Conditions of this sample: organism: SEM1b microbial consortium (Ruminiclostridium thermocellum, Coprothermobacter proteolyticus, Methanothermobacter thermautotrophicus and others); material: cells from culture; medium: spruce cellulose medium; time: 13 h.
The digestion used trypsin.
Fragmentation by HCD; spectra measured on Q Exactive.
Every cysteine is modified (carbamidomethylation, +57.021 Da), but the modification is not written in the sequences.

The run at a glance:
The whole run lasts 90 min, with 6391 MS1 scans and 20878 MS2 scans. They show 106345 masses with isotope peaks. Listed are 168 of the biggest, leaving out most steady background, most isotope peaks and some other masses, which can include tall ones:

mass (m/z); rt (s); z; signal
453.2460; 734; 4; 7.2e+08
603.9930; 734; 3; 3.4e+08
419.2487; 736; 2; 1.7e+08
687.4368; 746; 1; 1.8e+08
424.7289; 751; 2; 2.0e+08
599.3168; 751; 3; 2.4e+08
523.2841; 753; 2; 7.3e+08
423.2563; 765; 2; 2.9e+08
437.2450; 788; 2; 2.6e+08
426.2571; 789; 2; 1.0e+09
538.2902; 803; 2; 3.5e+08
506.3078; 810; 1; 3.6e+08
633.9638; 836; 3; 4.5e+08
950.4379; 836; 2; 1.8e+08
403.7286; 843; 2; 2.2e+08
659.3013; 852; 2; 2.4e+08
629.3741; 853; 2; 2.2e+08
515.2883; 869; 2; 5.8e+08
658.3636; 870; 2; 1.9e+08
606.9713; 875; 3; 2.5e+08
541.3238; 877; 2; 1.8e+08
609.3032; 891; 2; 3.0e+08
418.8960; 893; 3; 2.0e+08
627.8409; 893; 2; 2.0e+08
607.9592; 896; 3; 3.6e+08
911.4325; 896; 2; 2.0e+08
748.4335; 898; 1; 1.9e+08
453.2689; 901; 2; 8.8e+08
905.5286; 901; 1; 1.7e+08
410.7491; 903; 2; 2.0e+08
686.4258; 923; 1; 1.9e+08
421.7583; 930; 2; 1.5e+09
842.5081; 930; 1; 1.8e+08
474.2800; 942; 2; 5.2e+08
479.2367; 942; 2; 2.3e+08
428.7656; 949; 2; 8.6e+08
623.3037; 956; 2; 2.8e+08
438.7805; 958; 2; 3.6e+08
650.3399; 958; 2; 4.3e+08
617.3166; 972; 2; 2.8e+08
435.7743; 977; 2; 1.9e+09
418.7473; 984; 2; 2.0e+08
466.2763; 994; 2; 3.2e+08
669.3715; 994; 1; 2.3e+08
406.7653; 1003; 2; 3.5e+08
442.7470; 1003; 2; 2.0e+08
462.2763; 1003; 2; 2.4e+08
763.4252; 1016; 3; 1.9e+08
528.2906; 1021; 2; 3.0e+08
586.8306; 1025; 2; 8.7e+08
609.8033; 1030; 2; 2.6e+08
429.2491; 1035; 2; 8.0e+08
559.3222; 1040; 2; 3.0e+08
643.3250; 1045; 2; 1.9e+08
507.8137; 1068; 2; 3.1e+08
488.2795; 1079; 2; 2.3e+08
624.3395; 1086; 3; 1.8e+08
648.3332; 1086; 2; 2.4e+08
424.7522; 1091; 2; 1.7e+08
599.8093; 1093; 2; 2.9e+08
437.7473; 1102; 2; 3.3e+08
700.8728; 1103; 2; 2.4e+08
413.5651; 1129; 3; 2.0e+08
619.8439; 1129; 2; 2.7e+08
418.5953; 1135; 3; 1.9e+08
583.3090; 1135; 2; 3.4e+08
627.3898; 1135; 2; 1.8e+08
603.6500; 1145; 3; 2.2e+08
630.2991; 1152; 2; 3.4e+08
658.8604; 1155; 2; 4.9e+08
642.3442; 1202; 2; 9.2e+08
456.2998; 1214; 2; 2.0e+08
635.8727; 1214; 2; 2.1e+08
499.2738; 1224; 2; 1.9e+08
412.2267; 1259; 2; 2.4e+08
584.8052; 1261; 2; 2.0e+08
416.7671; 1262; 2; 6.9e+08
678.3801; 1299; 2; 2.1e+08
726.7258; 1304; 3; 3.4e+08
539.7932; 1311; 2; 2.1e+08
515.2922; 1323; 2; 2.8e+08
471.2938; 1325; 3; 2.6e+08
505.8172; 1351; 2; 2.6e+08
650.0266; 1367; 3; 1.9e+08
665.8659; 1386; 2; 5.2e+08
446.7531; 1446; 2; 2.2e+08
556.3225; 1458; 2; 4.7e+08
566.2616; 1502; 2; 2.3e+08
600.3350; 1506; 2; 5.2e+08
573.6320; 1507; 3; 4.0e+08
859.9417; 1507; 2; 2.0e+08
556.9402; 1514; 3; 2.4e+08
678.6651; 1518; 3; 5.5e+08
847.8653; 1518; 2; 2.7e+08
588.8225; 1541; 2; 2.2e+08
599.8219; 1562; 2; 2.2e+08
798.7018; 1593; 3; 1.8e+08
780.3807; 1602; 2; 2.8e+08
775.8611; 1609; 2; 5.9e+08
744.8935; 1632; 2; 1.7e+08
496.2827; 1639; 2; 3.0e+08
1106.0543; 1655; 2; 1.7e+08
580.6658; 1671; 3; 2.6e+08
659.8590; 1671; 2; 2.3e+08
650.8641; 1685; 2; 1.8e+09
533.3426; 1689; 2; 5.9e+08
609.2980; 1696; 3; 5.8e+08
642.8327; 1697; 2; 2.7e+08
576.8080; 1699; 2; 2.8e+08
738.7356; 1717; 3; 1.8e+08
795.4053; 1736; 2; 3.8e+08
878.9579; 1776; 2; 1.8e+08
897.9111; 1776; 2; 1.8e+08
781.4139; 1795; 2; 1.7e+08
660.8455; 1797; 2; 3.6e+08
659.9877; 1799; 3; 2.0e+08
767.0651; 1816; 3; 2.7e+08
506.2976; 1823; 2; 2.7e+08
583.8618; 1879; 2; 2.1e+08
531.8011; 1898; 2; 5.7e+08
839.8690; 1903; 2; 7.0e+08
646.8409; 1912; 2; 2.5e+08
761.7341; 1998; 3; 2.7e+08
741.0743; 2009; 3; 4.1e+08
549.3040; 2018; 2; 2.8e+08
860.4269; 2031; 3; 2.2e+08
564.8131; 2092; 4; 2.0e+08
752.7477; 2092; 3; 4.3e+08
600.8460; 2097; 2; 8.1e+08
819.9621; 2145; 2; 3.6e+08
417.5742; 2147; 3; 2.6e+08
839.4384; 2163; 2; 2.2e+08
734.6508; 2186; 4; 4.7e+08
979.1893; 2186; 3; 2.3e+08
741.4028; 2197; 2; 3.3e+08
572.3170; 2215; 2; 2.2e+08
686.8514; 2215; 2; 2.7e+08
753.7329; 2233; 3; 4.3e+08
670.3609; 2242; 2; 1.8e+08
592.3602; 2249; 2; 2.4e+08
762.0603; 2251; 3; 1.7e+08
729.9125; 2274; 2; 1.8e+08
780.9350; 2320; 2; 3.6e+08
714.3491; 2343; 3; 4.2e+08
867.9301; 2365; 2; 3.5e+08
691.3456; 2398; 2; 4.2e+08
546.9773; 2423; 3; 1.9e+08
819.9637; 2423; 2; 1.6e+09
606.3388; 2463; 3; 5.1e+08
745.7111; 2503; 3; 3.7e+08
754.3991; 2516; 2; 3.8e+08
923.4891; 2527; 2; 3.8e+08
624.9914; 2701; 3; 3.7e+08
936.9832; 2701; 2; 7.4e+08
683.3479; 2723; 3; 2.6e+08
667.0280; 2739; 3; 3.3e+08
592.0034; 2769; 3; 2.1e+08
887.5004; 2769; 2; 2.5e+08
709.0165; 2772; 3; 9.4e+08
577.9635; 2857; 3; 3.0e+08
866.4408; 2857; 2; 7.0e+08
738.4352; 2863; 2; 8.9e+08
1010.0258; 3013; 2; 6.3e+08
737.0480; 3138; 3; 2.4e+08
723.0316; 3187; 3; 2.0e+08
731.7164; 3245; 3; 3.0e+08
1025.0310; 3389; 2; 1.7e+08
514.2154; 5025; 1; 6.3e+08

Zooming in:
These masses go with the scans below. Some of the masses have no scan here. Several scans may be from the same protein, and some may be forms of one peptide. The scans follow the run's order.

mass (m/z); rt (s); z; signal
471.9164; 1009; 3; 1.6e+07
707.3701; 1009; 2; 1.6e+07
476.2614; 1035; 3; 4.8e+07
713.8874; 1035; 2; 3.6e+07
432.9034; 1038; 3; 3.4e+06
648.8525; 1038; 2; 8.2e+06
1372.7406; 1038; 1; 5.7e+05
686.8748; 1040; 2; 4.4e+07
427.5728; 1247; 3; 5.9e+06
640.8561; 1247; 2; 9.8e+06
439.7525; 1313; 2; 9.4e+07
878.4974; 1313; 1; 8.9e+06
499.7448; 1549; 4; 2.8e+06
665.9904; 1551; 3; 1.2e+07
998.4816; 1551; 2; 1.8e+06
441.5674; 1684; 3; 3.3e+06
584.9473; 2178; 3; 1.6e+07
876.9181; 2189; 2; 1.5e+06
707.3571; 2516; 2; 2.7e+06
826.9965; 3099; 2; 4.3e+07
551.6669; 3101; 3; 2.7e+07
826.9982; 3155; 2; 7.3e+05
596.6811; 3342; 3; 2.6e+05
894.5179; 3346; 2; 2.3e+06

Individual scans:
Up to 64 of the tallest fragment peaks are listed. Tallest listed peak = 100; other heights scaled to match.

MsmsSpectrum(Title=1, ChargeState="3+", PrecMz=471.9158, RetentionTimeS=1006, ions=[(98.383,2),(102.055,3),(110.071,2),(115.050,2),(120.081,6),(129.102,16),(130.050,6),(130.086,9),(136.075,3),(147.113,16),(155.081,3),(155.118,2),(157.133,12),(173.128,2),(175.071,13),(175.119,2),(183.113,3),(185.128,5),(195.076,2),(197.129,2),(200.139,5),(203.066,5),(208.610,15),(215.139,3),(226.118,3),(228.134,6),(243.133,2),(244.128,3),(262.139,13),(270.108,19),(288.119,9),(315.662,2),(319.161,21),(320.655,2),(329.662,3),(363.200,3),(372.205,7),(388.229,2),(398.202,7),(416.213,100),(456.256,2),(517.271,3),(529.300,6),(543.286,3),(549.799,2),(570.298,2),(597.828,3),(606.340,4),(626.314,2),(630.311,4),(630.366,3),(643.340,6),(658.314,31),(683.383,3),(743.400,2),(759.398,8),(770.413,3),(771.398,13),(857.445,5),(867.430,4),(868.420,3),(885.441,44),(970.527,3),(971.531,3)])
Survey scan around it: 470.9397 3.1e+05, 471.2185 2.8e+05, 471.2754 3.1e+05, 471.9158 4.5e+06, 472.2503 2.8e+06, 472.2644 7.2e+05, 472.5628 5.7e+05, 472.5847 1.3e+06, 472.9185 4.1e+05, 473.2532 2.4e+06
Likeliest peptide: DSLRGEINIPGDK
Match probability: 0.99
Alternatives: none found
Source protein: 3-phosphoshikimate 1-carboxyvinyltransferase (aroA, A3DGD9, Acetivibrio thermocellus)
Assigned peaks: 416.213 (y4); 885.441 (b8); 658.314 (b6); 319.161 (y3); 270.108 (int. PGD); 129.102 (y1-H2O); 147.113 (y1); 208.610 (y4^2); 175.071 (a2); 262.139 (y2); 771.398 (b7); 130.086 (y1-NH3); 398.202 (y4-H2O); 529.300 (y5); 228.134 (int. IN); 643.340 (y6); 200.139 (int. IN-CO); 857.445 (a8); 203.066 (b2); 606.340 (y11^2); 867.430 (b8-H2O); 597.828 (y11-NH3^2); 155.081 (int. PG); 868.420 (b8-NH3); 244.128 (y2-H2O); 329.662 (b6^2); 102.055 (immonium E); 215.139 (int. EI-CO); 626.314 (y6-NH3); 243.133 (int. EI); 743.400 (a7); 320.655 (b6-H2O^2); 456.256 (int. LRGE); 549.799 (y10^2)

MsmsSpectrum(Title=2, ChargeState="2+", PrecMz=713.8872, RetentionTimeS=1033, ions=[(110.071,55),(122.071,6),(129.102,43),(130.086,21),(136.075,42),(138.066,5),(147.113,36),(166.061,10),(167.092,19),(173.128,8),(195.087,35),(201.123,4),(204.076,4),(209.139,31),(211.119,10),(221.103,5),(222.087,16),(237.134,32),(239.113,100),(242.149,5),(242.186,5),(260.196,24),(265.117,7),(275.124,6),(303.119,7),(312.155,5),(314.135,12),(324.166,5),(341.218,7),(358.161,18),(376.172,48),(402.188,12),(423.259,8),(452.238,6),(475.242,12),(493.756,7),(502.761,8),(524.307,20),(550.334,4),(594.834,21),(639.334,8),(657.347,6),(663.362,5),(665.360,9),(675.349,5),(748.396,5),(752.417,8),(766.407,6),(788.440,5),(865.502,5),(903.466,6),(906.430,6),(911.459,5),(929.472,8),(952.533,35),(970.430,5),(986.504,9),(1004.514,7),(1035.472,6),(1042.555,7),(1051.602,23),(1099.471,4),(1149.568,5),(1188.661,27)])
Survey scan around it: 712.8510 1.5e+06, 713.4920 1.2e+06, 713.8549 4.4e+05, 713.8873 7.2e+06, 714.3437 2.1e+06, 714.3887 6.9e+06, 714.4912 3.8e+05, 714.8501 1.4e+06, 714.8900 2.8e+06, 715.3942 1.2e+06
Likeliest peptide: THHVSILDTYIK
Match probability: 0.99
Alternatives: none found
Source protein: 3-phosphoshikimate 1-carboxyvinyltransferase (aroA, A3DGD9, Acetivibrio thermocellus)
Assigned peaks: 239.113 (b2); 110.071 (immonium H); 376.172 (b3); 129.102 (y1-H2O); 136.075 (immonium Y); 147.113 (y1); 952.533 (y8); 237.134 (int. HV); 209.139 (int. HV-CO); 1188.661 (y10); 260.196 (y2); 1051.602 (y9); 130.086 (y1-NH3); 594.834 (y10^2); 524.307 (y4); 358.161 (b3-H2O); 475.242 (b4); 211.119 (a2); 986.504 (b9-H2O); 423.259 (y3); 502.761 (b9^2); 752.417 (y6); 639.334 (y5); 173.128 (int. SI-CO); 1004.514 (b9); 493.756 (b9-H2O^2); 265.117 (int. TY); 275.124 (int. HH); 903.466 (b8); 657.347 (b6-H2O); 452.238 (b8^2); 663.362 (y11^2); 675.349 (b6); 221.103 (b2-H2O); 788.440 (b7); 242.186 (y2-H2O); 865.502 (y7); 1149.568 (b10-H2O); 324.166 (int. HVS); 201.123 (int. SI)

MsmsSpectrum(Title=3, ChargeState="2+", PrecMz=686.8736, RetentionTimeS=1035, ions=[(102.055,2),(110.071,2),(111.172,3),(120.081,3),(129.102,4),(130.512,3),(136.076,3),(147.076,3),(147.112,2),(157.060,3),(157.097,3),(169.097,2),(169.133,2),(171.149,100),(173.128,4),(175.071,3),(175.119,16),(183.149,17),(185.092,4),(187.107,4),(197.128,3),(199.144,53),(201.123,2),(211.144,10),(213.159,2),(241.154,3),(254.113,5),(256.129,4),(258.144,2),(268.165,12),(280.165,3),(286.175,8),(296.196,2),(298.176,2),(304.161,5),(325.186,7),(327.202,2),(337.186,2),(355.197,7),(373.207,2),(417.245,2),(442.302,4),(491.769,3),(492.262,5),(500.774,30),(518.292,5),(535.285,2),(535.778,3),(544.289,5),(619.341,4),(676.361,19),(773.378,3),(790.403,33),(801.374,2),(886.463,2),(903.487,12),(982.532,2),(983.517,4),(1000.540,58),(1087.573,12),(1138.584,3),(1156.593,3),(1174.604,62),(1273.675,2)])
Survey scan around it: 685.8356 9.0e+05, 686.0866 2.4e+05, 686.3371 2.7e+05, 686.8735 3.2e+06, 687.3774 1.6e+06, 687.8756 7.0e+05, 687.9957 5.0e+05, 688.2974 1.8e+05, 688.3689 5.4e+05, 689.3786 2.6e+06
Likeliest peptide: VVSSPLNGTTIER
Match probability: 0.99
Alternatives: none found
Source protein: 3-phosphoshikimate 1-carboxyvinyltransferase (aroA, A3DGD9, Acetivibrio thermocellus)
Assigned peaks: 171.149 (a2); 1174.604 (y11); 1000.540 (y9); 199.144 (b2); 790.403 (y7); 500.774 (y9^2); 676.361 (y6); 183.149 (int. PL-CO); 175.119 (y1); 903.487 (y8); 1087.573 (y10); 268.165 (b3-H2O); 211.144 (int. PL); 286.175 (b3); 355.197 (b4-H2O); 325.186 (int. PLN); 492.262 (y9-NH3^2); 304.161 (y2); 518.292 (y4); 544.289 (y10^2); 185.092 (int. SP); 983.517 (y9-NH3); 619.341 (y5); 187.107 (int. VS); 773.378 (y7-NH3); 491.769 (y9-H2O^2); 1156.593 (y11-H2O); 147.076 (int. SS-CO); 175.071 (int. SS); 157.097 (int. SP-CO); 157.060 (int. SS-H2O); 280.165 (int. SPL-H2O); 535.778 (y10-NH3^2); 1273.675 (y12); 417.245 (y3); 102.055 (immonium E); 169.097 (int. VS-H2O); 982.532 (y9-H2O); 535.285 (y10-H2O^2); 298.176 (int. SPL); 373.207 (b4); 886.463 (y8-NH3)

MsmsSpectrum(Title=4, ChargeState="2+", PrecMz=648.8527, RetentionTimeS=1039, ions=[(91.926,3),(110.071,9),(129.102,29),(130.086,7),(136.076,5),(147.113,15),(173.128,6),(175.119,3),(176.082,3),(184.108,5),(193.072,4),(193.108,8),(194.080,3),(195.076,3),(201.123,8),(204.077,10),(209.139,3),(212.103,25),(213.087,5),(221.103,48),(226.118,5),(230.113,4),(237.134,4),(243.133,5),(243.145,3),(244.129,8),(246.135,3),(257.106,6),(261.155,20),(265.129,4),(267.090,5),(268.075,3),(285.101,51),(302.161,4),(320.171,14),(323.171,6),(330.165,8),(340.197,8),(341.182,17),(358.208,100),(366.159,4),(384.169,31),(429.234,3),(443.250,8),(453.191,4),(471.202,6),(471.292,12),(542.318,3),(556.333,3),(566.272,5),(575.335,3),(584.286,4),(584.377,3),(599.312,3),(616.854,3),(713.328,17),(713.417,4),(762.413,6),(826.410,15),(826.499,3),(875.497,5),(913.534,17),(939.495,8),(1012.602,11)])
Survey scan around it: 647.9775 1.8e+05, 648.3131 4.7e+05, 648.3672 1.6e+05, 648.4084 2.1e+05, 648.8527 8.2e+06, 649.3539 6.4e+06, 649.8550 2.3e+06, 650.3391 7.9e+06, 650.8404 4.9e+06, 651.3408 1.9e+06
Likeliest peptide: M(ox)HVSIEILPNK
Match probability: 0.99
Alternatives: none found
Source protein: 3-phosphoshikimate 1-carboxyvinyltransferase (aroA, A3DGD9, Acetivibrio thermocellus)
Assigned peaks: 358.208 (y3); 285.101 (b2); 221.103 (b2-CH4SO); 384.169 (b3); 129.102 (y1-H2O); 212.103 (int. PN); 261.155 (y2); 713.328 (b6); 913.534 (y8); 341.182 (y3-NH3); 147.113 (y1); 826.410 (b7); 320.171 (b3-CH4SO); 471.292 (y4); 1012.602 (y9); 110.071 (immonium H); 201.123 (int. SI); 340.197 (y3-H2O); 330.165 (int. SIE); 443.250 (int. SIEI); 939.495 (b8); 244.129 (y2-NH3); 130.086 (y1-NH3); 257.106 (a2); 762.413 (b7-CH4SO); 173.128 (int. SI-CO); 471.202 (b4); 184.108 (int. PN-CO); 566.272 (b5-H2O); 875.497 (b8-CH4SO); 267.090 (b2-H2O); 243.133 (int. IE); 237.134 (int. HV); 713.417 (y6); 584.286 (b5); 453.191 (b4-H2O); 366.159 (b3-H2O); 616.854 (precursor-CH4SO^2); 584.377 (y5); 209.139 (int. HV-CO); 826.499 (y7); 575.335 (y10^2); 429.234 (int. VSIE); 243.145 (y2-H2O)

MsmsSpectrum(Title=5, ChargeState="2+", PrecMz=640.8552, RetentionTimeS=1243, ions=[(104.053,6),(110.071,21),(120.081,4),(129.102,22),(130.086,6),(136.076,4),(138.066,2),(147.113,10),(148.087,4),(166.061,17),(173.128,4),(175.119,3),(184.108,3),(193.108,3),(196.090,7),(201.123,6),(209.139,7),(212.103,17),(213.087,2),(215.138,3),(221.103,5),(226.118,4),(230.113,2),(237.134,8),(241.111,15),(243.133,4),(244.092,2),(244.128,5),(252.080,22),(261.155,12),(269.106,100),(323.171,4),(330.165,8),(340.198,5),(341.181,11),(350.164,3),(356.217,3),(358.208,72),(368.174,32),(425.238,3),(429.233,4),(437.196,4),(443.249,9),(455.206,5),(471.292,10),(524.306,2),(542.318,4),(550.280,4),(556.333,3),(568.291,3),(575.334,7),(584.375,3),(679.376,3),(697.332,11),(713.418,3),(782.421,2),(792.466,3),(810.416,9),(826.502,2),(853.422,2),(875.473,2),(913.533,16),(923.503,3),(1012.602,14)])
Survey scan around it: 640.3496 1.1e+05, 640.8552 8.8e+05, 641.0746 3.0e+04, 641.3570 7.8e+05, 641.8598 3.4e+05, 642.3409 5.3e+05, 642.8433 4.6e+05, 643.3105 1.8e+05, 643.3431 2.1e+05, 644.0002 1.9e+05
Against scan 4, the neutral mass is about 16.00 Da lighter. The peaks in common include that scan's y3, y4, y5, y6, y7, y8, y9 and y10^2. Moved by the same mass: that scan's b2 to 269.106, b3 to 368.174, b4 to 455.206, b5 to 568.291, b6 to 697.332.
Likeliest peptide: MHVSIEILPNK
Match probability: 0.99
Alternatives: none found
Source protein: 3-phosphoshikimate 1-carboxyvinyltransferase (aroA, A3DGD9, Acetivibrio thermocellus)
Assigned peaks: 269.106 (b2); 358.208 (y3); 368.174 (b3); 129.102 (y1-H2O); 110.071 (immonium H); 212.103 (int. PN); 913.533 (y8); 241.111 (a2); 1012.602 (y9); 261.155 (y2); 697.332 (b6); 341.181 (y3-NH3); 147.113 (y1); 471.292 (y4); 810.416 (b7); 443.249 (int. SIEI); 237.134 (int. HV); 330.165 (int. SIE); 209.139 (int. HV-CO); 575.334 (y10^2); 104.053 (immonium M); 130.086 (y1-NH3); 201.123 (int. SI); 340.198 (y3-H2O); 455.206 (b4); 244.128 (y2-NH3); 429.233 (int. VSIE); 173.128 (int. SI-CO); 437.196 (b4-H2O); 243.133 (int. IE); 550.280 (b5-H2O); 584.375 (y5); 184.108 (int. PN-CO); 713.418 (y6); 923.503 (b8); 356.217 (int. IEI); 215.138 (int. IE-CO); 350.164 (b3-H2O); 568.291 (b5); 826.502 (y7); 782.421 (a7)

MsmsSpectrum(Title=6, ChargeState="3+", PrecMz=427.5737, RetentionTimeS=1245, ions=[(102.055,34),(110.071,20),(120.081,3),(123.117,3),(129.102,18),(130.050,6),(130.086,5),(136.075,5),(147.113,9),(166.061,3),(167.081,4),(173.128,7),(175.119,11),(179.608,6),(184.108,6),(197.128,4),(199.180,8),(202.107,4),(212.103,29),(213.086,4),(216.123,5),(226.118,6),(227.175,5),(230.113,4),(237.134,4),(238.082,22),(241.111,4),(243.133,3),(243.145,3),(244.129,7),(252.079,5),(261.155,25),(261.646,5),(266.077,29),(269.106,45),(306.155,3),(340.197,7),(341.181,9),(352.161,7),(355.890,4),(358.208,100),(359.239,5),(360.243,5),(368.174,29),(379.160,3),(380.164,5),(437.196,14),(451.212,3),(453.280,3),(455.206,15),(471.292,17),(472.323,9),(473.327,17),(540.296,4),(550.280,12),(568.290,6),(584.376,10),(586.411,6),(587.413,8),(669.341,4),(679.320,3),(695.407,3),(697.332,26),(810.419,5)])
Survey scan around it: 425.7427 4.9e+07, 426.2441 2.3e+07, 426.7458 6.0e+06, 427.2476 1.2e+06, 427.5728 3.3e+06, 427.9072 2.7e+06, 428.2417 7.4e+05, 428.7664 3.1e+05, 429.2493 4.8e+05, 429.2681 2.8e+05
The same neutral mass as scan 5, in a different charge state and at about the same time. Recurring here: that scan's b5, b6, b7, y1, y2, y3, y4 and y5.
Likeliest peptide: MHVSIEILPNK
Match probability: 0.99
Alternatives: none found
Source protein: 3-phosphoshikimate 1-carboxyvinyltransferase (aroA, A3DGD9, Acetivibrio thermocellus)
Assigned peaks: 358.208 (y3); 269.106 (b2); 102.055 (immonium E); 368.174 (b3); 212.103 (int. PN); 697.332 (b6); 261.155 (y2); 110.071 (immonium H); 129.102 (y1-H2O); 471.292 (y4); 455.206 (b4); 437.196 (b4-H2O); 550.280 (b5-H2O); 584.376 (y5); 147.113 (y1); 341.181 (y3-NH3); 199.180 (int. IL-CO); 244.129 (y2-NH3); 340.197 (y3-H2O); 179.608 (y3^2); 568.290 (b5); 184.108 (int. PN-CO); 130.086 (y1-NH3); 227.175 (int. IL); 810.419 (b7); 540.296 (a5); 237.134 (int. HV); 669.341 (a6); 241.111 (a2); 695.407 (y6-H2O); 453.280 (y4-H2O); 243.145 (y2-H2O); 243.133 (int. IE); 679.320 (b6-H2O)

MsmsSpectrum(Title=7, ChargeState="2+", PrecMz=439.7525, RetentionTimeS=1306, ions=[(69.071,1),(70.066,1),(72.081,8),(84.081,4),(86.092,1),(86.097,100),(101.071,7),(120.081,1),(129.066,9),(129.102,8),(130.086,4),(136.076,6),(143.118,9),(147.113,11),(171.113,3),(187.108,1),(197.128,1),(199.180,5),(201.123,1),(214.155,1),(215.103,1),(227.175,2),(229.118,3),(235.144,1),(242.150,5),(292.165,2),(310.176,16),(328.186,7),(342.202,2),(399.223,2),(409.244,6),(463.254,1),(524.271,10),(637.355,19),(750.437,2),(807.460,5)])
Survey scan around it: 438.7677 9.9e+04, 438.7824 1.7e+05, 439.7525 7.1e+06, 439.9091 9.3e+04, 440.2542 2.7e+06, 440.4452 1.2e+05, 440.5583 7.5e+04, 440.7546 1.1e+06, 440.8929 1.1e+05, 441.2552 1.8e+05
Likeliest peptide: AGILDVYK
Match probability: 0.99
Alternatives: none found
Source protein: 3-phosphoshikimate 1-carboxyvinyltransferase (aroA, A3DGD9, Acetivibrio thermocellus)
Assigned peaks: 86.097 (immonium L/I); 637.355 (y5); 310.176 (y2); 147.113 (y1); 524.271 (y4); 129.066 (b2); 143.118 (int. GI-CO); 72.081 (immonium V); 129.102 (y1-H2O); 101.071 (a2); 328.186 (int. LDV); 136.076 (immonium Y); 409.244 (y3); 242.150 (b3); 199.180 (int. IL-CO); 807.460 (y7); 130.086 (y1-NH3); 84.081 (immonium K-NH3); 171.113 (int. GI); 229.118 (int. LD); 750.437 (y6); 342.202 (int. ILD); 292.165 (y2-H2O); 399.223 (int. GILD); 227.175 (int. IL); 214.155 (a3); 215.103 (int. DV); 201.123 (int. LD-CO); 187.108 (int. DV-CO)

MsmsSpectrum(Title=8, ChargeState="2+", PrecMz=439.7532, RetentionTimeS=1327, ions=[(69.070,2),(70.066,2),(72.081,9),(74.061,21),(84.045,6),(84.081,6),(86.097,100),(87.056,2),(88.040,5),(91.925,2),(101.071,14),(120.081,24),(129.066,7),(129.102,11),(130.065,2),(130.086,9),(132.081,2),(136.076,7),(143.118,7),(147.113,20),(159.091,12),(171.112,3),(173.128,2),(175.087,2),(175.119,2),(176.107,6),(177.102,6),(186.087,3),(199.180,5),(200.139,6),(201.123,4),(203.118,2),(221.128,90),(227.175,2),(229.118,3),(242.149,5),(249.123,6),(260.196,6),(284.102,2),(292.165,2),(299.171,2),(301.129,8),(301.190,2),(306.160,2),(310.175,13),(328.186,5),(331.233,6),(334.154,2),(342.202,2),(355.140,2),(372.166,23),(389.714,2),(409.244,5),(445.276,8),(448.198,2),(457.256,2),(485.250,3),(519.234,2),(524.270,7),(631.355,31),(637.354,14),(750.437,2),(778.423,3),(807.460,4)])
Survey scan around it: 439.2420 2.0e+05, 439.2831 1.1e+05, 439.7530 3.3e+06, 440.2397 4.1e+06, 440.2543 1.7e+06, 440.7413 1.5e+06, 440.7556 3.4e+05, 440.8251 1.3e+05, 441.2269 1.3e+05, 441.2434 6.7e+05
Same precursor as scan 7 and at about the same time. Shared peaks include scan 7's b3, y1, y2, y3, y4, y5, y6 and y7.
Likeliest peptide: AGILDVYK
Match probability: 0.99
Alternatives: none found
Source protein: 3-phosphoshikimate 1-carboxyvinyltransferase (aroA, A3DGD9, Acetivibrio thermocellus)
Assigned peaks: 86.097 (immonium L/I); 147.113 (y1); 101.071 (a2); 637.354 (y5); 310.175 (y2); 129.102 (y1-H2O); 72.081 (immonium V); 130.086 (y1-NH3); 136.076 (immonium Y); 129.066 (b2); 524.270 (y4); 84.081 (immonium K-NH3); 409.244 (y3); 328.186 (int. LDV); 88.040 (immonium D); 242.149 (b3); 807.460 (y7); 342.202 (int. ILD); 292.165 (y2-H2O); 750.437 (y6)
Looks chimeric with: TFWNAIK [z=2] - 249.123 (b2); 260.196 (y2); 331.233 (y3); 445.276 (y4); 631.355 (y5); 778.423 (y6)

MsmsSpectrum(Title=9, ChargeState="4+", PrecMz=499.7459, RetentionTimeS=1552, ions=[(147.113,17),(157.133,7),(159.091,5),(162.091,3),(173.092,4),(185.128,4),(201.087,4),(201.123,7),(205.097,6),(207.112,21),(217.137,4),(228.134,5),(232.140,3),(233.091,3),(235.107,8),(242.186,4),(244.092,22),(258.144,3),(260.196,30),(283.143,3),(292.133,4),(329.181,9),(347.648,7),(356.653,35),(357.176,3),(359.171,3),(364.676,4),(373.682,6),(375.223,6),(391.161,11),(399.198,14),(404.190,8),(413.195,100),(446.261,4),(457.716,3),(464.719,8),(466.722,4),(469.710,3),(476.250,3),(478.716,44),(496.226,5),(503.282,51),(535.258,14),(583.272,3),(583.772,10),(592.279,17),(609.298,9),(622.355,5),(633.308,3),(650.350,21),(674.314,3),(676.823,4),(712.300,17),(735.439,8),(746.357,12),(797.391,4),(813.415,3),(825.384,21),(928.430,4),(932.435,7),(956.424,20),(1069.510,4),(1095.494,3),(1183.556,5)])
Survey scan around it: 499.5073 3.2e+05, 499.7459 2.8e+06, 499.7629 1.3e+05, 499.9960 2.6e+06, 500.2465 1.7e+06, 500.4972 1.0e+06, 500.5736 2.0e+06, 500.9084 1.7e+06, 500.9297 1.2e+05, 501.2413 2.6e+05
Likeliest peptide: SRDHSELMLNYFGADIK
Match probability: 0.99
Alternatives: none found
Source protein: 3-phosphoshikimate 1-carboxyvinyltransferase (aroA, A3DGD9, Acetivibrio thermocellus)
Assigned peaks: 413.195 (b7^2); 503.282 (y5); 478.716 (b8^2); 356.653 (b6^2); 260.196 (y2); 244.092 (int. GAD); 650.350 (y6); 825.384 (b7); 956.424 (b8); 147.113 (y1); 592.279 (b10^2); 712.300 (b6); 535.258 (b9^2); 391.161 (int. FGAD); 404.190 (b7-H2O^2); 347.648 (b6-H2O^2); 375.223 (y3); 205.097 (int. FG); 496.226 (b4); 1183.556 (b10); 228.134 (int. LN); 1069.510 (b9); 928.430 (a8); 292.133 (b5^2); 797.391 (a7); 242.186 (y2-H2O); 446.261 (y4); 813.415 (y7); 359.171 (b3); 469.710 (b8-H2O^2); 583.272 (b10-H2O^2); 357.176 (b9^3)

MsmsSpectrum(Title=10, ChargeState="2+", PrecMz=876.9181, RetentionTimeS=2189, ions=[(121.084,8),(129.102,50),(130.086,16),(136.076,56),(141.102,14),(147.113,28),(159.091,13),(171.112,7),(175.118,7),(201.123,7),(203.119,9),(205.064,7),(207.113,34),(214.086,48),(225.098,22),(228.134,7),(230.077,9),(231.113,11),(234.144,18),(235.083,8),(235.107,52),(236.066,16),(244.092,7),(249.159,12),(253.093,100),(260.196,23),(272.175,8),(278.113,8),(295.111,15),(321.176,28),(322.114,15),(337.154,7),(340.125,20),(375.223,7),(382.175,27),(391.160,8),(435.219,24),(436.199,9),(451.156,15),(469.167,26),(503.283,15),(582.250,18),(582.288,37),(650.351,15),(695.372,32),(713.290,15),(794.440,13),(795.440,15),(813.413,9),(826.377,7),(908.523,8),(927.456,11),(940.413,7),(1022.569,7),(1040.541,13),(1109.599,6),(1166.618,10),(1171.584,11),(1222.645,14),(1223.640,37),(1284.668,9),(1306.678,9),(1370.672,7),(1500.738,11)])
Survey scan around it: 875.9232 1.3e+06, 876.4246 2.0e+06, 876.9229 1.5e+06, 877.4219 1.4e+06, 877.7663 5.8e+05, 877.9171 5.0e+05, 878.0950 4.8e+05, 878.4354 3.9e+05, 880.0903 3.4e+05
Relative to scan 9, this peptide measures about 243.13 Da lighter. The peaks in common include scan 9's y1, y2, y3, y5, y6 and y7. Moved by the same mass: that scan's b4 to 253.093 (b2 here), b6 to 469.167 (b4 here), b7 to 582.250 (b5 here), b8 to 713.290 (b6 here), b9 to 826.377 (b7 here).
Likeliest peptide: DHSELMLNYFGADIK
Match probability: 0.99
Alternatives: none found
Source protein: 3-phosphoshikimate 1-carboxyvinyltransferase (aroA, A3DGD9, Acetivibrio thermocellus)
Assigned peaks: 253.093 (b2); 136.076 (immonium Y); 129.102 (y1-H2O); 147.113 (y1); 469.167 (b4); 260.196 (y2); 225.098 (a2); 340.125 (b3); 582.250 (b5); 130.086 (y1-NH3); 451.156 (b4-H2O); 650.351 (y6); 322.114 (b3-H2O); 503.283 (y5); 713.290 (b6); 1040.541 (y9); 1171.584 (y10); 927.456 (y8); 1500.738 (y13); 813.413 (y7); 1284.668 (y11); 391.160 (int. FGAD); 235.083 (b2-H2O); 278.113 (int. NY); 940.413 (b8); 826.377 (b7); 228.134 (int. LN); 375.223 (y3); 244.092 (int. GAD)

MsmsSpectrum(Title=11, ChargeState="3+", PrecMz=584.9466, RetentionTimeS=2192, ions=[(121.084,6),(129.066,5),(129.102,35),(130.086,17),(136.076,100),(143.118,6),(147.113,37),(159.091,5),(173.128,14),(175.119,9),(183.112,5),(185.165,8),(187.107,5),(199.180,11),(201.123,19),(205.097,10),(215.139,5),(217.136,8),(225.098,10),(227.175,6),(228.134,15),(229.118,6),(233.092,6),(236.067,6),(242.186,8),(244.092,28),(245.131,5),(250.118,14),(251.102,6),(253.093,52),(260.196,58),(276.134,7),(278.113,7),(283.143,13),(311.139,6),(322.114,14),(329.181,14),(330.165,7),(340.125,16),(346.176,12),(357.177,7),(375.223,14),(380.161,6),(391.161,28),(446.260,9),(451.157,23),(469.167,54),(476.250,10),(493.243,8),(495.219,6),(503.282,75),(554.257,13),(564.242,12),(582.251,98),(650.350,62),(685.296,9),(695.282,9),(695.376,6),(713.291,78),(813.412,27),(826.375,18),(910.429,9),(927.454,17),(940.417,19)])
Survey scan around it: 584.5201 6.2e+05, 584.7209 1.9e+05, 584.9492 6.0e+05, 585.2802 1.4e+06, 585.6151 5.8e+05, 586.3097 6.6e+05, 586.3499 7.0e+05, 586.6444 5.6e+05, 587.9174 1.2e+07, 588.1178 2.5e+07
The same neutral mass as scan 10, in a different charge state and at about the same time. The peaks in common include scan 10's b8, y1, y2, y3, y5, y6, y7 and y8.
Likeliest peptide: DHSELMLNYFGADIK
Match probability: 0.99
Alternatives: none found
Source protein: 3-phosphoshikimate 1-carboxyvinyltransferase (aroA, A3DGD9, Acetivibrio thermocellus)
Assigned peaks: 136.076 (immonium Y); 582.251 (b5); 713.291 (b6); 503.282 (y5); 650.350 (y6); 260.196 (y2); 469.167 (b4); 253.093 (b2); 147.113 (y1); 129.102 (y1-H2O); 244.092 (int. GAD); 391.161 (int. FGAD); 813.412 (y7); 451.157 (b4-H2O); 201.123 (int. DI-CO); 940.417 (b8); 826.375 (b7); 130.086 (y1-NH3); 927.454 (y8); 340.125 (b3); 228.134 (int. LN); 375.223 (y3); 250.118 (int. NY-CO); 322.114 (b3-H2O); 283.143 (int. YF-CO); 554.257 (a5); 564.242 (b5-H2O); 225.098 (a2); 205.097 (int. FG); 685.296 (a6); 446.260 (y4); 910.429 (y8-NH3); 695.282 (b6-H2O); 217.136 (int. LM-CO); 242.186 (y2-H2O); 330.165 (int. SEL); 276.134 (int. FGA); 278.113 (int. NY); 357.177 (int. GADI); 229.118 (int. DI); 311.139 (int. YF); 245.131 (int. LM); 129.066 (int. GA)

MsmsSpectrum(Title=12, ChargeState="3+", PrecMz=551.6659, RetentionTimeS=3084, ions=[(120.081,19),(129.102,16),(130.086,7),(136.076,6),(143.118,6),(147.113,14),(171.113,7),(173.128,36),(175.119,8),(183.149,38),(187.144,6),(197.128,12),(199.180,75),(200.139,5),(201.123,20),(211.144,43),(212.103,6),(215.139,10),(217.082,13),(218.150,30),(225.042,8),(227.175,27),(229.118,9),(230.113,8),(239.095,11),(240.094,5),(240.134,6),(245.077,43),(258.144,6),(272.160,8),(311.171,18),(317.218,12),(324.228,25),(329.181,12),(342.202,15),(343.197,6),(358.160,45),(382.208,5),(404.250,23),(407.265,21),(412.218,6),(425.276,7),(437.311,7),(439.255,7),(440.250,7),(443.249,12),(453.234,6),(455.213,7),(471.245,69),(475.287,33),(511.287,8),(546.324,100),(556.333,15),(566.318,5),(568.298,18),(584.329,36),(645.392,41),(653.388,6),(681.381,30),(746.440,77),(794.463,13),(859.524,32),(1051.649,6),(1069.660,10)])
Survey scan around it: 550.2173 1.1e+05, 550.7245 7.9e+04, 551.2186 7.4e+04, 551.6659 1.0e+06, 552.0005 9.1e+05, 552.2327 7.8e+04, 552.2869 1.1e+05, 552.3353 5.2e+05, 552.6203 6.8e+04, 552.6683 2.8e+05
Likeliest peptide: LIDEIPIITVAASVAK
Match probability: 0.99
Alternatives: none found
Source protein: 3-phosphoshikimate 1-carboxyvinyltransferase (aroA, A3DGD9, Acetivibrio thermocellus)
Assigned peaks: 546.324 (y6); 746.440 (y8); 199.180 (a2); 471.245 (b4); 358.160 (int. IDE); 211.144 (int. IP); 245.077 (int. DE); 645.392 (y7); 183.149 (int. IP-CO); 584.329 (b5); 475.287 (y5); 859.524 (y9); 681.381 (b6); 218.150 (y2); 227.175 (b2); 324.228 (int. IPI); 404.250 (y4); 201.123 (y2-NH3); 129.102 (y1-H2O); 556.333 (a5); 342.202 (b3); 147.113 (y1); 217.082 (int. DE-CO); 794.463 (b7); 317.218 (y3); 197.128 (int. IT-H2O); 329.181 (int. VAAS); 443.249 (a4); 215.139 (int. IT); 1069.660 (y11); 229.118 (int. ID); 230.113 (int. AAS); 272.160 (int. TVA); 130.086 (y1-NH3); 171.113 (int. VA); 425.276 (int. PIIT); 455.213 (int. DEIP); 437.311 (int. IPII); 212.103 (int. AAS-H2O); 258.144 (int. ASV); 343.197 (int. TVAA); 453.234 (b4-H2O); 187.144 (int. IT-CO); 653.388 (a6); 240.134 (int. ASV-H2O); 1051.649 (y11-H2O); 143.118 (int. VA-CO); 566.318 (b5-H2O); 200.139 (y2-H2O)

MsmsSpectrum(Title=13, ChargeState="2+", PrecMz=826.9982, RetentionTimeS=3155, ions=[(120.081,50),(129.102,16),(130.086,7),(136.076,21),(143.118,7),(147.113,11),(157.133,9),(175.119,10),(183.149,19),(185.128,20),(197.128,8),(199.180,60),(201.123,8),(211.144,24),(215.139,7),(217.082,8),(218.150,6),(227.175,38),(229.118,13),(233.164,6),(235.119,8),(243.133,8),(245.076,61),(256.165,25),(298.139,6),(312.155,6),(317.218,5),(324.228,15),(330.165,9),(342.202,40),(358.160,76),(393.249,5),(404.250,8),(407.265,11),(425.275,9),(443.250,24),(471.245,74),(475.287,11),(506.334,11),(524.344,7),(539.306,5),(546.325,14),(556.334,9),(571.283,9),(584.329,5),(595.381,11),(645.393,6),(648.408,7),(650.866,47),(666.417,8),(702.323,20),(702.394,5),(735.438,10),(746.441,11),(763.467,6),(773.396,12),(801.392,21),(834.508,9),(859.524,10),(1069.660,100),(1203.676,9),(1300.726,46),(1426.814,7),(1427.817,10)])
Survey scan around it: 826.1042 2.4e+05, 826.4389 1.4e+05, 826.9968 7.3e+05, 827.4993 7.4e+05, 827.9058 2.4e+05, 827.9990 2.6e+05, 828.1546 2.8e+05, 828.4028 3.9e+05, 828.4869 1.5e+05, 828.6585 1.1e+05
Same neutral mass as scan 12, at another charge. Recurring here: that scan's y3, y4, y5, y6, y7, y8, y9 and y11.
Likeliest peptide: LIDEIPIITVAASVAK
Match probability: 0.99
Alternatives: none found
Source protein: 3-phosphoshikimate 1-carboxyvinyltransferase (aroA, A3DGD9, Acetivibrio thermocellus)
Assigned peaks: 1069.660 (y11); 358.160 (int. IDE); 471.245 (b4); 199.180 (a2); 342.202 (b3); 227.175 (b2); 443.250 (a4); 129.102 (y1-H2O); 324.228 (int. IPI); 546.325 (y6); 746.441 (y8); 595.381 (int. PIITVA); 147.113 (y1); 475.287 (y5); 859.524 (y9); 1427.817 (y14 13C); 425.275 (int. PIIT); 556.334 (a5); 201.123 (y2-NH3); 404.250 (y4); 1426.814 (y14); 524.344 (int. PIITV); 130.086 (y1-NH3); 645.393 (y7); 218.150 (y2); 317.218 (y3); 584.329 (b5)

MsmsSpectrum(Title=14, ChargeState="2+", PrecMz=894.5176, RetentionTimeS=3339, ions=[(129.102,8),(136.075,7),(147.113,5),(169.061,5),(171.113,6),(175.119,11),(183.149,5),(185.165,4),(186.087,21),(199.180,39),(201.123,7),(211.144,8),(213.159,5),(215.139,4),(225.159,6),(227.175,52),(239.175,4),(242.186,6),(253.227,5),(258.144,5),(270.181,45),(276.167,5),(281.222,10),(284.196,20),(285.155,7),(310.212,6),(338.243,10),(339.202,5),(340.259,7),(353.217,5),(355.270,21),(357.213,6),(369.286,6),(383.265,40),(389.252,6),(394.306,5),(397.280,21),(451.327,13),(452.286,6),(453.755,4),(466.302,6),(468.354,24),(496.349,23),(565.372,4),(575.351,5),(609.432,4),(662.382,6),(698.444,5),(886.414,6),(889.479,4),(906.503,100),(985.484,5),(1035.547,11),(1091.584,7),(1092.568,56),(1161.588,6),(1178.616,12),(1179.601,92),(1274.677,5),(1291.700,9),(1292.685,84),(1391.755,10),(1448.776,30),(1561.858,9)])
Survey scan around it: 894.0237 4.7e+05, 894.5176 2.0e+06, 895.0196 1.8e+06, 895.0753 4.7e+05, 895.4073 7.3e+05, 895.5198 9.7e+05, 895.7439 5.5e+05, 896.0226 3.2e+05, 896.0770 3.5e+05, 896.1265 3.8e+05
Likeliest peptide: LLLGVLSGQ(deam)PFSSVLTR
Match probability: 0.99
Alternatives: none found
Source protein: 3-phosphoshikimate 1-carboxyvinyltransferase (aroA, A3DGD9, Acetivibrio thermocellus)
Assigned peaks: 906.503 (y8); 1179.601 (y11); 1292.685 (y12); 1092.568 (y10); 227.175 (b2); 270.181 (int. LGV); 383.265 (int. LLGV); 199.180 (a2); 1448.776 (y14); 468.354 (a5); 496.349 (b5); 397.280 (b4); 284.196 (int. LLG); 1035.547 (y9); 175.119 (y1); 1391.755 (y13); 1561.858 (y15); 340.259 (b3); 201.123 (int. LS); 369.286 (a4); 662.382 (y6); 389.252 (y3); 357.213 (int. GVLS); 171.113 (int. LG); 1161.588 (y11-H2O); 258.144 (int. LSG); 276.167 (y2); 1274.677 (y12-H2O); 213.159 (int. VL); 575.351 (y5); 453.755 (y8^2); 185.165 (int. VL-CO); 609.432 (b6); 215.139 (int. LT); 889.479 (y8-NH3)

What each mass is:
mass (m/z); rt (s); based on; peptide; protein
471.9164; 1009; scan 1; DSLRGEINIPGDK; aroA
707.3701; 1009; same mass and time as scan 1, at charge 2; DSLRGEINIPGDK; aroA
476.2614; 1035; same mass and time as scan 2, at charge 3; THHVSILDTYIK; aroA
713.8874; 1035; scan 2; THHVSILDTYIK; aroA
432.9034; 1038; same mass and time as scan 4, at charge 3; M(ox)HVSIEILPNK; aroA
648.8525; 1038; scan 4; M(ox)HVSIEILPNK; aroA
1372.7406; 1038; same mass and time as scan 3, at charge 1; VVSSPLNGTTIER; aroA
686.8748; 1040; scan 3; VVSSPLNGTTIER; aroA
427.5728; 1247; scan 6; MHVSIEILPNK; aroA
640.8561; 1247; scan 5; MHVSIEILPNK; aroA
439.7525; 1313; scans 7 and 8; AGILDVYK; aroA
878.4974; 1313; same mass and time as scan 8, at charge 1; AGILDVYK; aroA
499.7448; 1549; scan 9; SRDHSELMLNYFGADIK; aroA
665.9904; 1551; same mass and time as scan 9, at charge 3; SRDHSELMLNYFGADIK; aroA
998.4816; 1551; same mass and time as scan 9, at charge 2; SRDHSELMLNYFGADIK; aroA
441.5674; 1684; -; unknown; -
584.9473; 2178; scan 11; DHSELMLNYFGADIK; aroA
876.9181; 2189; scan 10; DHSELMLNYFGADIK; aroA
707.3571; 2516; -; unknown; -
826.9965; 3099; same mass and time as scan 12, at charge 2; LIDEIPIITVAASVAK; aroA
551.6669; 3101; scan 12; LIDEIPIITVAASVAK; aroA
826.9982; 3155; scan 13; LIDEIPIITVAASVAK; aroA
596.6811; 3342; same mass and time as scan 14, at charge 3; LLLGVLSGQ(deam)PFSSVLTR; aroA
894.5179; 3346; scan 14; LLLGVLSGQ(deam)PFSSVLTR; aroA

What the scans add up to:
- Scans 1, 2, 3, 4, 5, 6, 7, 8, 9, 10, 11, 12, 13 and 14: 9 peptides of 3-phosphoshikimate 1-carboxyvinyltransferase (aroA, A3DGD9, Acetivibrio thermocellus). These scans cover residues 7-19, 57-67, 96-112, 157-168, 190-206, 261-268, 292-304 and 310-325 of its 423 residues.